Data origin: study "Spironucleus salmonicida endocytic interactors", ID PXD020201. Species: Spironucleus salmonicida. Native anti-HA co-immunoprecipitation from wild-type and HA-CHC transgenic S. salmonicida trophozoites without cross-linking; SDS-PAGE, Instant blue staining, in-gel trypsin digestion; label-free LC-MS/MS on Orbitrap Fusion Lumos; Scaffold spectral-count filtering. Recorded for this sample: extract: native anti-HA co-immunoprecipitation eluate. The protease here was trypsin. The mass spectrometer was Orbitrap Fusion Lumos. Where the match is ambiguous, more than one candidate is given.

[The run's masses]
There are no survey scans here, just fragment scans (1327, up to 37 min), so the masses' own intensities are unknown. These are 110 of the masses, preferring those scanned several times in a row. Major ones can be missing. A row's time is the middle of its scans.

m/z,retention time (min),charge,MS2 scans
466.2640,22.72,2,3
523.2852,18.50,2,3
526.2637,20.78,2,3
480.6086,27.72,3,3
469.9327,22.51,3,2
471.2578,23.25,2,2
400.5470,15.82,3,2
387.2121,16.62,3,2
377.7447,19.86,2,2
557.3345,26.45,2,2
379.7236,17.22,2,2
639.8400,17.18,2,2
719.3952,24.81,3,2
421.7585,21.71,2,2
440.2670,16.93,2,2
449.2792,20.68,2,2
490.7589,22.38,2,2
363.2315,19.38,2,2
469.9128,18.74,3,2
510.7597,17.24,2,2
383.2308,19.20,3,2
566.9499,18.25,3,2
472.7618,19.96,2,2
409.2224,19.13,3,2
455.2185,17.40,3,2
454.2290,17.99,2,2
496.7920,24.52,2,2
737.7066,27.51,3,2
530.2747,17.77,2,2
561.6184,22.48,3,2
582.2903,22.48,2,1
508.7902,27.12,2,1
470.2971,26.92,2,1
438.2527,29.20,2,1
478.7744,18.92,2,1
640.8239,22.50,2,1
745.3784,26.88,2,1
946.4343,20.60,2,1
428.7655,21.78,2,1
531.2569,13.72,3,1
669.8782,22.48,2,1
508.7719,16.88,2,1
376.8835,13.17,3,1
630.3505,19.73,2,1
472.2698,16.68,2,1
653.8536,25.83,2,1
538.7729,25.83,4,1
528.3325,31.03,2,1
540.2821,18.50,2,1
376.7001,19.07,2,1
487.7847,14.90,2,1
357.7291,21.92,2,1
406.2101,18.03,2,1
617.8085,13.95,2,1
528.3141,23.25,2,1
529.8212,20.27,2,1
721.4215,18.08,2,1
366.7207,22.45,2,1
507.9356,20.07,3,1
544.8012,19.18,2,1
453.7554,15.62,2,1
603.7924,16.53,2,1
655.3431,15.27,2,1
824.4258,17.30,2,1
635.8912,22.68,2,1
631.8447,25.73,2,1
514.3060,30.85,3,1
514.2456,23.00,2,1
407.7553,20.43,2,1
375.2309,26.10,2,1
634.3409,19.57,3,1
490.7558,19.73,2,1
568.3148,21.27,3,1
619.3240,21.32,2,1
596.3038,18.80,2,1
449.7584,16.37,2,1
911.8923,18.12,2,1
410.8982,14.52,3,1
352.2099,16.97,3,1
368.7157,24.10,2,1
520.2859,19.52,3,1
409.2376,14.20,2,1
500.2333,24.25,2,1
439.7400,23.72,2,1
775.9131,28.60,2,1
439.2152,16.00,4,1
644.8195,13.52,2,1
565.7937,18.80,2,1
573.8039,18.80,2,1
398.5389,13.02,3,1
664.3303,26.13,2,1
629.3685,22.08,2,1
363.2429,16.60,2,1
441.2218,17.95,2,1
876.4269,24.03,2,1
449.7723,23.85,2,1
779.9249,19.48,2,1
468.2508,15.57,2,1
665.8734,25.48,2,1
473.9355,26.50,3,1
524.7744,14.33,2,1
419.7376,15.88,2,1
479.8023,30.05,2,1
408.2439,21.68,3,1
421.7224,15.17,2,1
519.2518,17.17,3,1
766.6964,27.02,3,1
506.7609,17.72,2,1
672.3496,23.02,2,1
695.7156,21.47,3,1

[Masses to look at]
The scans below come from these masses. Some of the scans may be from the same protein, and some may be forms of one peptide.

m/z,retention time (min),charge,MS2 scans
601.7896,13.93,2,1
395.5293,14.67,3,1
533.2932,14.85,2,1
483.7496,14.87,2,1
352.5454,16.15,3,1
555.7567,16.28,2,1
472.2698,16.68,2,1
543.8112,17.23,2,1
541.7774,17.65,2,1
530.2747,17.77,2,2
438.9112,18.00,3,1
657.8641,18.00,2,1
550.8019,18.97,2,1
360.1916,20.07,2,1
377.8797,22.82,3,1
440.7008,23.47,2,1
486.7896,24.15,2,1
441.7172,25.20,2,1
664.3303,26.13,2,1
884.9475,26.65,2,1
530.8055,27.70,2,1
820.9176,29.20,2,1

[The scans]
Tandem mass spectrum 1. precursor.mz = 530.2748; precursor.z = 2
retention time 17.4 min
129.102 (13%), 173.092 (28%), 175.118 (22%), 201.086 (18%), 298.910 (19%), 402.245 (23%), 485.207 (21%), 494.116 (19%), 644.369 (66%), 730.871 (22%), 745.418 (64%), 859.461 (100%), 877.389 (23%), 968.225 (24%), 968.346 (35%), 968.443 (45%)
Ions assigned: 175.118 (y(1) +R), 402.245 (y(3) +QV), 644.369 (y(5) +LE), 745.418 (y(6) +T), 859.461 (y(7) +N), 201.086 (b(2) +AE), 173.092 (a(2))
Sequence: AENTLEQVR 0.99
Protein: NAD-dependent deacytelase Sir2 (SS50377_12665, V6M1S7)

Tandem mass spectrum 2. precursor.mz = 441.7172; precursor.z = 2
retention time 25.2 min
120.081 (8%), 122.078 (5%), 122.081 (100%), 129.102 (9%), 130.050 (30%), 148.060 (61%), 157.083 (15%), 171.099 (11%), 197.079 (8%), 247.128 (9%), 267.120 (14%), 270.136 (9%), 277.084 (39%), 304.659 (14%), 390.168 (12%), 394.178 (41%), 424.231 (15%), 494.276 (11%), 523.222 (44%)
Ions assigned: 148.060 (y(1) +E), 247.128 (y(2) +V), 394.178 (b(3) +FVM(+15.99)), 523.222 (b(4) +E), 130.050 (y(1)-H2O), 277.084 (internal-M(+15.99)E), 390.168 (internal-M(+15.99)EI), 120.081 (imm(F))
Sequence: FVM(+15.99)EIVE 0.99
Protein: Uncharacterized protein (SS50377_19022, V6LA65)

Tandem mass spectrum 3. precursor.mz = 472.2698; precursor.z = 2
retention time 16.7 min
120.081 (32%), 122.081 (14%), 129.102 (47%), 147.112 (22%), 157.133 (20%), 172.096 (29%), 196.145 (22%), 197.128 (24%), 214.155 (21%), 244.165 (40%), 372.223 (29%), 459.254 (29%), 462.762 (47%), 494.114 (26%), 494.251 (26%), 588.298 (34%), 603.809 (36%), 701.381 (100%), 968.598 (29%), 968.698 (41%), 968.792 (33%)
Ions assigned: 147.112 (y(1) +K), 244.165 (y(2) +P), 372.223 (y(3) +Q), 459.254 (y(4) +S), 588.298 (y(5) +E), 701.381 (y(6) +L), 129.102 (y(1)-H2O), 214.155 (a(2)), 462.762 (precursor-H2O 2+)
Sequence: QILESQPK with an M+1 precursor 0.85

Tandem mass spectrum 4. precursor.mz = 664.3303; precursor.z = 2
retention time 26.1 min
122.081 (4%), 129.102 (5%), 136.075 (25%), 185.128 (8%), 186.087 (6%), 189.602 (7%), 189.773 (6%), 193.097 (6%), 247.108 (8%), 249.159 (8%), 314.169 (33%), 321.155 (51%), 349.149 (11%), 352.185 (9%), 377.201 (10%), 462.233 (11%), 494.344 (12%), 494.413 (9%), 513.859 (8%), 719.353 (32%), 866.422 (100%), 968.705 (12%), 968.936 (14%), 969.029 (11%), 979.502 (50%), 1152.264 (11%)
Ions assigned: 377.201 (y(3) +TEK), 719.353 (y(7)), 866.422 (y(8) +F), 979.502 (y(9) +I), 186.087 (b(3) +GAG), 349.149 (b(4) +Y), 462.233 (b(5) +I), 129.102 (y(1)-H2O), 321.155 (a(4)), 136.075 (imm(Y))
Sequence: GAGYIFGADVTEK 0.90
Protein: Serine/threonine-protein phosphatase (SS50377_18678, V6LMA4)

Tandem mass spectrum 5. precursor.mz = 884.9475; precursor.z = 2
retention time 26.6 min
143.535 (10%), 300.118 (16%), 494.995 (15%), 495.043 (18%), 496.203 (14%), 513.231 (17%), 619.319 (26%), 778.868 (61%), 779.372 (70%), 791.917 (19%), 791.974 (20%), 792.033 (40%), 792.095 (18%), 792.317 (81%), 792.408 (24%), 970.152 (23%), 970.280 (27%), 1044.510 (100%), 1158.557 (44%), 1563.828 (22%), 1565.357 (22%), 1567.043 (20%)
Ions assigned: 619.319 (y(6)), 1044.510 (y(10)), 1158.557 (y(11) +N), 778.868 (y(15) 2+), 300.118 (internal-PSD), 513.231 (internal-PSDVN), 779.372 (y(15) 2+ M+1)
Sequence: VIPSDVNPDVNPFGNGK 0.90
Protein: Uncharacterized protein (SS50377_14331, V6LMA0)

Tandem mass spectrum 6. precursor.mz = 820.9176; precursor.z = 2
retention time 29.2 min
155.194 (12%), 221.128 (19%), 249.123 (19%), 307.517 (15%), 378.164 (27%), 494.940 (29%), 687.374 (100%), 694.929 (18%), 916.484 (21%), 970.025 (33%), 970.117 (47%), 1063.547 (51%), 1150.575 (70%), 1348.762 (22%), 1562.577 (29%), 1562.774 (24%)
Ions assigned: 687.374 (y(6)), 916.484 (y(8) +TQ), 1063.547 (y(9) +F), 1150.575 (y(10) +S), 249.123 (b(2) +TF), 378.164 (b(3) +E), 221.128 (a(2))
Sequence: TFELSFTQPSQISR 0.90
Protein: Uncharacterized protein (SS50377_19022, V6LA65)

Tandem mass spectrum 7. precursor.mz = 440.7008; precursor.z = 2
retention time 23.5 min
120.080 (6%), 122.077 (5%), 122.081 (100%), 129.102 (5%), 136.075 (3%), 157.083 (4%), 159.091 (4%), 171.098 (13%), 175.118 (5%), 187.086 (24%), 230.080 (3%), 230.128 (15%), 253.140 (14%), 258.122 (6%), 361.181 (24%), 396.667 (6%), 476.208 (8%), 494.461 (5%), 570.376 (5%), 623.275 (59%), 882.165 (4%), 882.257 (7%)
Ions assigned: 175.118 (y(1) +R), 361.181 (y(3) +GE), 476.208 (y(4) +D), 623.275 (y(5) +F), 258.122 (b(2) +AW), 396.667 (y(6)-NH3 2+), 230.128 (a(2)), 120.080 (imm(F)), 159.091 (imm(W))
Sequence: AWFDGER 0.98
Protein: Uncharacterized protein (SS50377_17764, V6LDV3)

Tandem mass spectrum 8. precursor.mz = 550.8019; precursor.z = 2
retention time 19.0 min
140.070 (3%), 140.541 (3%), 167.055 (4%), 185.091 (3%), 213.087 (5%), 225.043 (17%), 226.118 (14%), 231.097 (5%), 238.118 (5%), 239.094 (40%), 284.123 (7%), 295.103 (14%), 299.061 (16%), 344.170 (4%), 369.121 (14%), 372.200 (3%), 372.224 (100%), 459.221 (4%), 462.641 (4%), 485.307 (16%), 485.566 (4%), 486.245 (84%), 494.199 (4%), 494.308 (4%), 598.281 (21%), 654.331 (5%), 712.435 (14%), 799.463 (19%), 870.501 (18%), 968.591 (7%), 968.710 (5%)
Ions assigned: 372.224 (y(3) +PQK), 485.307 (y(4) +I), 712.435 (y(6) +NI), 799.463 (y(7) +S), 870.501 (y(8) +A), 231.097 (b(2) +ET), 213.087 (b(2)-H2O), 284.123 (b(3)-H2O), 598.281 (b(6)-H2O), 226.118 (internal-PQ)
Sequence: ETASNIIPQK 0.99
Protein: Uncharacterized protein (SS50377_14331, V6LMA0)

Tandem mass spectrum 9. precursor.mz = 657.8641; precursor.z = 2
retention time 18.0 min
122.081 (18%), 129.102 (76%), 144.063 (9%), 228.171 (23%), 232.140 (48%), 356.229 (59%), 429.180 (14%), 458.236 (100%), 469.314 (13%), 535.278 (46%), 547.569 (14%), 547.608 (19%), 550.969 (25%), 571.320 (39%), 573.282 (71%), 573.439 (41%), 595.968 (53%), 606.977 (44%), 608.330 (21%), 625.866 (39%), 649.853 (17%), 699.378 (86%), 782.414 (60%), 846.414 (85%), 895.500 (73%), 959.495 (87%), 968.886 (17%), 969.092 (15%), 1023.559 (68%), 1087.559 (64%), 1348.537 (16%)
Ions assigned: 232.140 (y(2) +GR), 458.236 (y(4) +PE), 571.320 (y(5) +L), 699.378 (y(7) +GA), 846.414 (y(8) +M(+15.99)), 959.495 (y(9) +L), 1087.559 (y(10) +Q), 608.330 (y(11) 2+ +K), 228.171 (b(2) +VK), 356.229 (b(3) +Q), 469.314 (b(4) +L), 782.414 (y(8)-CH4SO), 895.500 (y(9)-CH4SO), 1023.559 (y(10)-CH4SO), 535.278 (y(10)-H2O 2+), 625.866 (precursor-CH4SO 2+)
Sequence: VKQLM(+15.99)GALPEGR 0.99
Protein: Uncharacterized protein (SS50377_11905, V6LUQ4)

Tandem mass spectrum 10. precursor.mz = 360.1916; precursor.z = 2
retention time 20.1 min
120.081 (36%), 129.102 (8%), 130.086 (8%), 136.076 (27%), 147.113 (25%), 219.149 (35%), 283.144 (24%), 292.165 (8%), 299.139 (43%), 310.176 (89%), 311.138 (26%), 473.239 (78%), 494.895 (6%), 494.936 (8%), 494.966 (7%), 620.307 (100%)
Ions assigned: nothing assigned
Sequence: no peptide assigned

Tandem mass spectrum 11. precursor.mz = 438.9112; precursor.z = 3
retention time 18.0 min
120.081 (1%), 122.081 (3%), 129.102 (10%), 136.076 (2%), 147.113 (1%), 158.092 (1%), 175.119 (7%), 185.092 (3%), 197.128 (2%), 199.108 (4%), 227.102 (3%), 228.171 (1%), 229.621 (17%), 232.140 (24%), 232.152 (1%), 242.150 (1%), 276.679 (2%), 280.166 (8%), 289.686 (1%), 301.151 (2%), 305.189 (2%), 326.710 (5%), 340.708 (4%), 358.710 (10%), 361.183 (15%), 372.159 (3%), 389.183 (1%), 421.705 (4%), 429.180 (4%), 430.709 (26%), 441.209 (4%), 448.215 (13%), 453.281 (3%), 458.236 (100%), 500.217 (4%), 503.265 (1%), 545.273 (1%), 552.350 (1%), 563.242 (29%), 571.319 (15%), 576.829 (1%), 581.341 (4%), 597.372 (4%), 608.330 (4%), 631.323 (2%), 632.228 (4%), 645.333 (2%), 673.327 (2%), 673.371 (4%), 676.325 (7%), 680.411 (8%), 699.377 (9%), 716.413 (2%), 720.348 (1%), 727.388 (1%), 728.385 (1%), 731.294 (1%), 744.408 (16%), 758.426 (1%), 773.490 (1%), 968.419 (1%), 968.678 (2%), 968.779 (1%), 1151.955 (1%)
Same neutral mass as scan 9, in a different charge state and at about the same time. Shared peaks include scan 9's b(2), y(2), y(4), y(5), y(7) and y(11) 2+.
Ions assigned: 175.119 (y(1) +R), 232.140 (y(2) +G), 361.183 (y(3) +E), 458.236 (y(4) +P), 229.621 (y(4) 2+), 571.319 (y(5) +L), 699.377 (y(7) +GA), 608.330 (y(11) 2+), 228.171 (b(2) +VK), 673.371 (b(6)), 744.408 (b(7) +A), 158.092 (y(1)-NH3), 441.209 (y(4)-NH3), 552.350 (b(5)-CH4SO), 680.411 (b(7)-CH4SO), 716.413 (a(7)), 199.108 (internal-PE-CO), 227.102 (internal-PE), 242.150 (internal-QL), 389.183 (internal-QLM(+15.99))
Sequence: VKQLM(+15.99)GALPEGR 0.99
Protein: Uncharacterized protein (SS50377_11905, V6LUQ4)

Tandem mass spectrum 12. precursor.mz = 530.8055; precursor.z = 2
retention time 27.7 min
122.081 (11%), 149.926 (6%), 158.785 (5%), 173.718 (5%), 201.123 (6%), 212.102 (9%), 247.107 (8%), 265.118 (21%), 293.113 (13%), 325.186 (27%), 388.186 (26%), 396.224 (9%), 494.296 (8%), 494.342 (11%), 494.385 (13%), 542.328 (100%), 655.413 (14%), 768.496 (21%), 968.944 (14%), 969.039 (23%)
Ions assigned: 542.328 (y(5)), 655.413 (y(6) +L), 768.496 (y(7) +L), 293.113 (b(2) +EY), 201.123 (y(2)-NH3), 388.186 (b(3)-H2O), 265.118 (a(2)), 212.102 (internal-PN), 325.186 (internal-LPN), 396.224 (internal-PNIA)
Sequence: EYLLPNIAK 0.90
Protein: Uncharacterized protein (SS50377_16839, V6LGN4)

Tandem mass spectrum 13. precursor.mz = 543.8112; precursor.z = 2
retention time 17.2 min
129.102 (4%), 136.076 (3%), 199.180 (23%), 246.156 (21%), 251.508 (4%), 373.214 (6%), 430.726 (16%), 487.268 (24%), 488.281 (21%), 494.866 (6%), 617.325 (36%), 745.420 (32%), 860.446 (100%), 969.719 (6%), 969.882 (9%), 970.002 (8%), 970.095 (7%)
Ions assigned: 246.156 (y(2) +AR), 488.281 (y(4) +LE), 617.325 (y(5) +E), 745.420 (y(6) +K), 373.214 (y(6) 2+), 860.446 (y(7) +D), 430.726 (y(7) 2+), 487.268 (y(8) 2+ +I), 199.180 (a(2))
Sequence: IIDKELEAR 0.99
Protein: TFIIB-type domain-containing protein (SS50377_13381, V6LPH1)

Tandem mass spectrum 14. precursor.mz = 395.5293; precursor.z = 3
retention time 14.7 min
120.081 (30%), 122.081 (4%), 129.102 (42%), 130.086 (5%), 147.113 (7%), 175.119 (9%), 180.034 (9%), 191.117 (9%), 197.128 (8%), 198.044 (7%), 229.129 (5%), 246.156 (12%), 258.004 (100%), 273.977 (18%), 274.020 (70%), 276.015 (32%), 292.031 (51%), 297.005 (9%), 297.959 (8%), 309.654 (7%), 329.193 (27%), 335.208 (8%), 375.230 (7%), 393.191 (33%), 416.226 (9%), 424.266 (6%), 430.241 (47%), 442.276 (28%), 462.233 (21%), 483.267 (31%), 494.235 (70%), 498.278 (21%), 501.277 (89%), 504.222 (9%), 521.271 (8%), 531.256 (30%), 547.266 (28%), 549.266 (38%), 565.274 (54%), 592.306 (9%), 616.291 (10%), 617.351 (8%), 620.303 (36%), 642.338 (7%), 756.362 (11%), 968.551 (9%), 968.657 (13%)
Ions assigned: 175.119 (y(1) +R), 246.156 (y(2) +A), 393.191 (y(3) +M(+15.99)), 494.235 (y(4) +T), 565.274 (y(5) +A), 462.233 (b(4)), 549.266 (b(5) +S), 620.303 (b(6) +A), 229.129 (y(2)-NH3), 430.241 (y(4)-CH4SO), 501.277 (y(5)-CH4SO), 547.266 (y(5)-H2O), 309.654 (y(6)-H2O 2+), 329.193 (b(3)-H2O), 531.256 (b(5)-H2O), 521.271 (a(5)), 592.306 (a(6)), 120.081 (imm(F))
Sequence: KFADSAATM(+15.99)AR 0.99
Protein: TFIIB-type domain-containing protein (SS50377_13381, V6LPH1)

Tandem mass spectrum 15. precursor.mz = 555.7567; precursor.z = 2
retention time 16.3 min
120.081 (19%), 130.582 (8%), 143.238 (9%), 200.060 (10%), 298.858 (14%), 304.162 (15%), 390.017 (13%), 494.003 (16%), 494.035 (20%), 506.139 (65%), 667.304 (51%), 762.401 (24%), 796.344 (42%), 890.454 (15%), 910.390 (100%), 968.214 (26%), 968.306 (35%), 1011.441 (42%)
Ions assigned: 304.162 (y(2) +ER), 667.304 (y(5) +SFE), 796.344 (y(6) +E), 910.390 (y(7) +N), 1011.441 (y(8) +T), 120.081 (imm(F))
Sequence: VTNESFEER 0.99
Protein: Alpha/beta hydrolase family protein (SS50377_10511, V6LYG3)

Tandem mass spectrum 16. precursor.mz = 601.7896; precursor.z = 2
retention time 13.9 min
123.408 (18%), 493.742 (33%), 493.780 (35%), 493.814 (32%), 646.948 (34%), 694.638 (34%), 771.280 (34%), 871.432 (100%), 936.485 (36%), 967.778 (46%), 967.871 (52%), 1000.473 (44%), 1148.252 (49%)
Ions assigned: 871.432 (y(8)), 1000.473 (y(9) +E), 936.485 (y(9)-CH4SO)
Sequence: TTEFM(+15.99)TGKGSK 0.60
Protein: Uncharacterized protein (SS50377_11905, V6LUQ4), if the peptide is right

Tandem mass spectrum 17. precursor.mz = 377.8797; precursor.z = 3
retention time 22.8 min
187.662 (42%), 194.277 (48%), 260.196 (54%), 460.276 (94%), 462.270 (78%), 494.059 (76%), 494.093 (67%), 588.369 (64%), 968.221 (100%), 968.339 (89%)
Ions assigned: 260.196 (y(2) +LK), 460.276 (y(4) +AE), 588.369 (y(5) +K)
Sequence: SLDDIKAELK 0.90
Protein: Uncharacterized protein (SS50377_14331, V6LMA0)

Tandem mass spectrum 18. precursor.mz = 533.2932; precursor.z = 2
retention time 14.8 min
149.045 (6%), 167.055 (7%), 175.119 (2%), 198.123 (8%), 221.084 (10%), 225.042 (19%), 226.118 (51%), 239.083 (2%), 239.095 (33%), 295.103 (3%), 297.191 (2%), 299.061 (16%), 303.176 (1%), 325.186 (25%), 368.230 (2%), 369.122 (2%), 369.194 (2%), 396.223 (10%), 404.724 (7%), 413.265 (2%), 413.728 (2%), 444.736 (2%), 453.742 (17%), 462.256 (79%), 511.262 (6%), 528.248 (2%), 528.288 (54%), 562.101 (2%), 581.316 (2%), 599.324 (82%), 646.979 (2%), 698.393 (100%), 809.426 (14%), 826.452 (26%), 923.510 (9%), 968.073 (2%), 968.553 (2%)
Ions assigned: 175.119 (y(1) +R), 303.176 (y(2) +Q), 528.288 (y(4) +PQ), 599.324 (y(5) +A), 698.393 (y(6) +V), 826.452 (y(7) +Q), 413.728 (y(7) 2+), 923.510 (y(8) +P), 462.256 (y(8) 2+), 511.262 (y(4)-NH3), 809.426 (y(7)-NH3), 453.742 (y(8)-NH3 2+), 198.123 (internal-PQ-CO), 226.118 (internal-PQ), 325.186 (internal-PQV), 396.223 (internal-APQV)
Sequence: AAPQVAPQQR 0.99
Protein: Uncharacterized protein (SS50377_14331, V6LMA0)

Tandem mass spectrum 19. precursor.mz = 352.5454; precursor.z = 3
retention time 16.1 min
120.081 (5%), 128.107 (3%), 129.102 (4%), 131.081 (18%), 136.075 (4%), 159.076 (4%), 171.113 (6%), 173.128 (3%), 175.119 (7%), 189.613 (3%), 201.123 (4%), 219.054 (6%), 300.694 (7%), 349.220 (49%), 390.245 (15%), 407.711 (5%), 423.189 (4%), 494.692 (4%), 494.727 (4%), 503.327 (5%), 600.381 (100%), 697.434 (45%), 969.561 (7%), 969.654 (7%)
Ions assigned: 175.119 (y(1) +R), 390.245 (y(3) +SK), 503.327 (y(4) +I), 600.381 (y(5) +P), 300.694 (y(5) 2+), 697.434 (y(6) +P), 349.220 (y(6) 2+), 159.076 (b(2) +SA), 131.081 (a(2)), 171.113 (internal-AV), 173.128 (internal-VT-CO), 201.123 (internal-VT)
Sequence: SAVTPPISKR 0.99
Protein: TPX2 C-terminal domain-containing protein (SS50377_10874, V6LW97)

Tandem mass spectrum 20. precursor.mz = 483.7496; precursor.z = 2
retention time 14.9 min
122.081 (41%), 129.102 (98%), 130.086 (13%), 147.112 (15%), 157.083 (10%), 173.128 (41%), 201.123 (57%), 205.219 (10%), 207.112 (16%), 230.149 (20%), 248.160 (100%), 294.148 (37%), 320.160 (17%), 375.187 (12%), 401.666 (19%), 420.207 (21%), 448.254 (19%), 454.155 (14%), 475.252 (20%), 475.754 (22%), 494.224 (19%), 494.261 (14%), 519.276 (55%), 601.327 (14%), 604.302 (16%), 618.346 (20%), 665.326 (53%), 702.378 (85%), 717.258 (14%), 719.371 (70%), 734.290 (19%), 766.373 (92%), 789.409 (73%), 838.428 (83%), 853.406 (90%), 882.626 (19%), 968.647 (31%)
Ions assigned: 147.112 (y(1) +K), 294.148 (y(2) +M(+15.99)), 494.261 (y(4) +SI), 665.326 (y(6) +GN), 766.373 (y(7) +T), 853.406 (y(8) +S), 201.123 (b(2) +IS), 129.102 (y(1)-H2O), 130.086 (y(1)-NH3), 230.149 (y(2)-CH4SO), 601.327 (y(6)-CH4SO), 702.378 (y(7)-CH4SO), 789.409 (y(8)-CH4SO), 173.128 (a(2))
Sequence: ISTGNSIM(+15.99)K 0.99
Protein: Alpha/beta hydrolase family protein (SS50377_10511, V6LYG3)
Probable co-eluting peptide: KGYVVGDTK [z=2] - 248.160 (y(2)), 420.207 (y(4)), 448.254 (b(4)), 519.276 (y(5)), 618.346 (y(6)), 719.371 (b(7)), 838.428 (y(8))

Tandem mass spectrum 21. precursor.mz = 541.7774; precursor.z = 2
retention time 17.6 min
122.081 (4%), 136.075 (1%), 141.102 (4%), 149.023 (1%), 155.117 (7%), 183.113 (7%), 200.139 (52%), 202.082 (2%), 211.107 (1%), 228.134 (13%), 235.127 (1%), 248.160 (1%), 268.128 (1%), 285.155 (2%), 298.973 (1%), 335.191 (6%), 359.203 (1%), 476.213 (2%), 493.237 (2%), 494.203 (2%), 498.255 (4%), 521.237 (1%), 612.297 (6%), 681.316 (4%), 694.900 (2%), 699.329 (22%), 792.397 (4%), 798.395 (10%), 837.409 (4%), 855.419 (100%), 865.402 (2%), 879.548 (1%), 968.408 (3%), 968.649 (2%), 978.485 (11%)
Ions assigned: 248.160 (y(2) +TK), 335.191 (y(3) +S), 498.255 (y(4) +Y), 612.297 (y(5) +N), 699.329 (y(6) +S), 798.395 (y(7) +V), 855.419 (y(8) +G), 228.134 (b(2) +NI), 285.155 (b(3) +G), 681.316 (y(6)-H2O), 837.409 (y(8)-H2O), 211.107 (b(2)-NH3), 268.128 (b(3)-NH3), 200.139 (a(2)), 202.082 (internal-SN), 136.075 (imm(Y))
Sequence: NIGVSNYSTK 0.99
Protein: Aldose reductase (SS50377_14332, V6LPX4)

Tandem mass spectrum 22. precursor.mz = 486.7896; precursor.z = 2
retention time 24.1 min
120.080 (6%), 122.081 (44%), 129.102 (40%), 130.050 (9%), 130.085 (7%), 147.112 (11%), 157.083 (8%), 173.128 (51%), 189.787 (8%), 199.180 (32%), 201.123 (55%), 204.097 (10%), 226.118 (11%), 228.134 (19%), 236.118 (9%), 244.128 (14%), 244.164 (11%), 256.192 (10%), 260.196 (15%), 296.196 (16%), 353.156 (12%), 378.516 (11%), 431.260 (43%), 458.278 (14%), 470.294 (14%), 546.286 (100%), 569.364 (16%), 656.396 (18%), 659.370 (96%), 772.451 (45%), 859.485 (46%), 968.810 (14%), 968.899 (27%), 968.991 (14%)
Ions assigned: 204.097 (y(2) +GQ), 431.260 (y(4) +KV), 546.286 (y(5) +D), 659.370 (y(6) +I), 772.451 (y(7) +L), 859.485 (y(8) +S), 201.123 (b(2) +IS), 130.050 (y(1)-NH3), 296.196 (b(3)-H2O), 173.128 (a(2)), 244.128 (internal-DK), 470.294 (internal-LIDK)
Sequence: ISLIDKVGQ 0.99
Protein: Rap/ran-GAP family protein (SS50377_10363, V6LZG8)

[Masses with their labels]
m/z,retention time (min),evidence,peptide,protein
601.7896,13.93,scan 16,TTEFM(+15.99)TGKGSK (uncertain),"Uncharacterized protein (V6LUQ4), if the peptide is right"
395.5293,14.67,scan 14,KFADSAATM(+15.99)AR,TFIIB-type domain-containing protein (V6LPH1)
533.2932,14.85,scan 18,AAPQVAPQQR,Uncharacterized protein (V6LMA0)
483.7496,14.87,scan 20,ISTGNSIM(+15.99)K,Alpha/beta hydrolase family protein (V6LYG3)
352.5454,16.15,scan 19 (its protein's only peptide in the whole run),SAVTPPISKR,TPX2 C-terminal domain-containing protein (V6LW97) (rests on one peptide)
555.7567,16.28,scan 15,VTNESFEER,Alpha/beta hydrolase family protein (V6LYG3)
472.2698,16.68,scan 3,QILESQPK with an M+1 precursor,-
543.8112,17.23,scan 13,IIDKELEAR,TFIIB-type domain-containing protein (V6LPH1)
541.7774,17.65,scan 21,NIGVSNYSTK,Aldose reductase (V6LPX4)
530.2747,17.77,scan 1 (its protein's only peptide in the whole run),AENTLEQVR,NAD-dependent deacytelase Sir2 (V6M1S7) (rests on one peptide)
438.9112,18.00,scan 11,VKQLM(+15.99)GALPEGR,Uncharacterized protein (V6LUQ4)
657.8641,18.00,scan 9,VKQLM(+15.99)GALPEGR,Uncharacterized protein (V6LUQ4)
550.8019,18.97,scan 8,ETASNIIPQK,Uncharacterized protein (V6LMA0)
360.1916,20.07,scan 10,unassigned,-
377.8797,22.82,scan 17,SLDDIKAELK,Uncharacterized protein (V6LMA0)
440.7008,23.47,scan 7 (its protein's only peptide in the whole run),AWFDGER,Uncharacterized protein (V6LDV3) (rests on one peptide)
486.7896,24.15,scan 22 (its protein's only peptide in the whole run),ISLIDKVGQ,Rap/ran-GAP family protein (V6LZG8) (rests on one peptide)
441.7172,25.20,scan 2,FVM(+15.99)EIVE,Uncharacterized protein (V6LA65)
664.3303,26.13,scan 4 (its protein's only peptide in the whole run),GAGYIFGADVTEK,Serine/threonine-protein phosphatase (V6LMA4) (rests on one peptide)
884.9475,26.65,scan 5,VIPSDVNPDVNPFGNGK,Uncharacterized protein (V6LMA0)
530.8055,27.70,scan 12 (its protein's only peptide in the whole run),EYLLPNIAK,Uncharacterized protein (V6LGN4) (rests on one peptide)
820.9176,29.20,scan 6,TFELSFTQPSQISR,Uncharacterized protein (V6LA65)

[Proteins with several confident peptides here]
- Scans 2 and 6: 2 peptides of Uncharacterized protein (SS50377_19022, V6LA65). These scans cover residues 13-26 and 240-246 of its 246 residues.
- Scans 5, 8, 17 and 18: 4 peptides of Uncharacterized protein (SS50377_14331, V6LMA0). These scans cover residues 9-18, 28-37, 149-158 and 207-223 of its 333 residues.
- Scans 13 and 14: 2 peptides of TFIIB-type domain-containing protein (SS50377_13381, V6LPH1). These scans cover residues 34-53 of its 285 residues.
- Scans 15 and 20: 2 peptides of Alpha/beta hydrolase family protein (SS50377_10511, V6LYG3). These scans cover residues 138-146 and 155-163 of its 231 residues.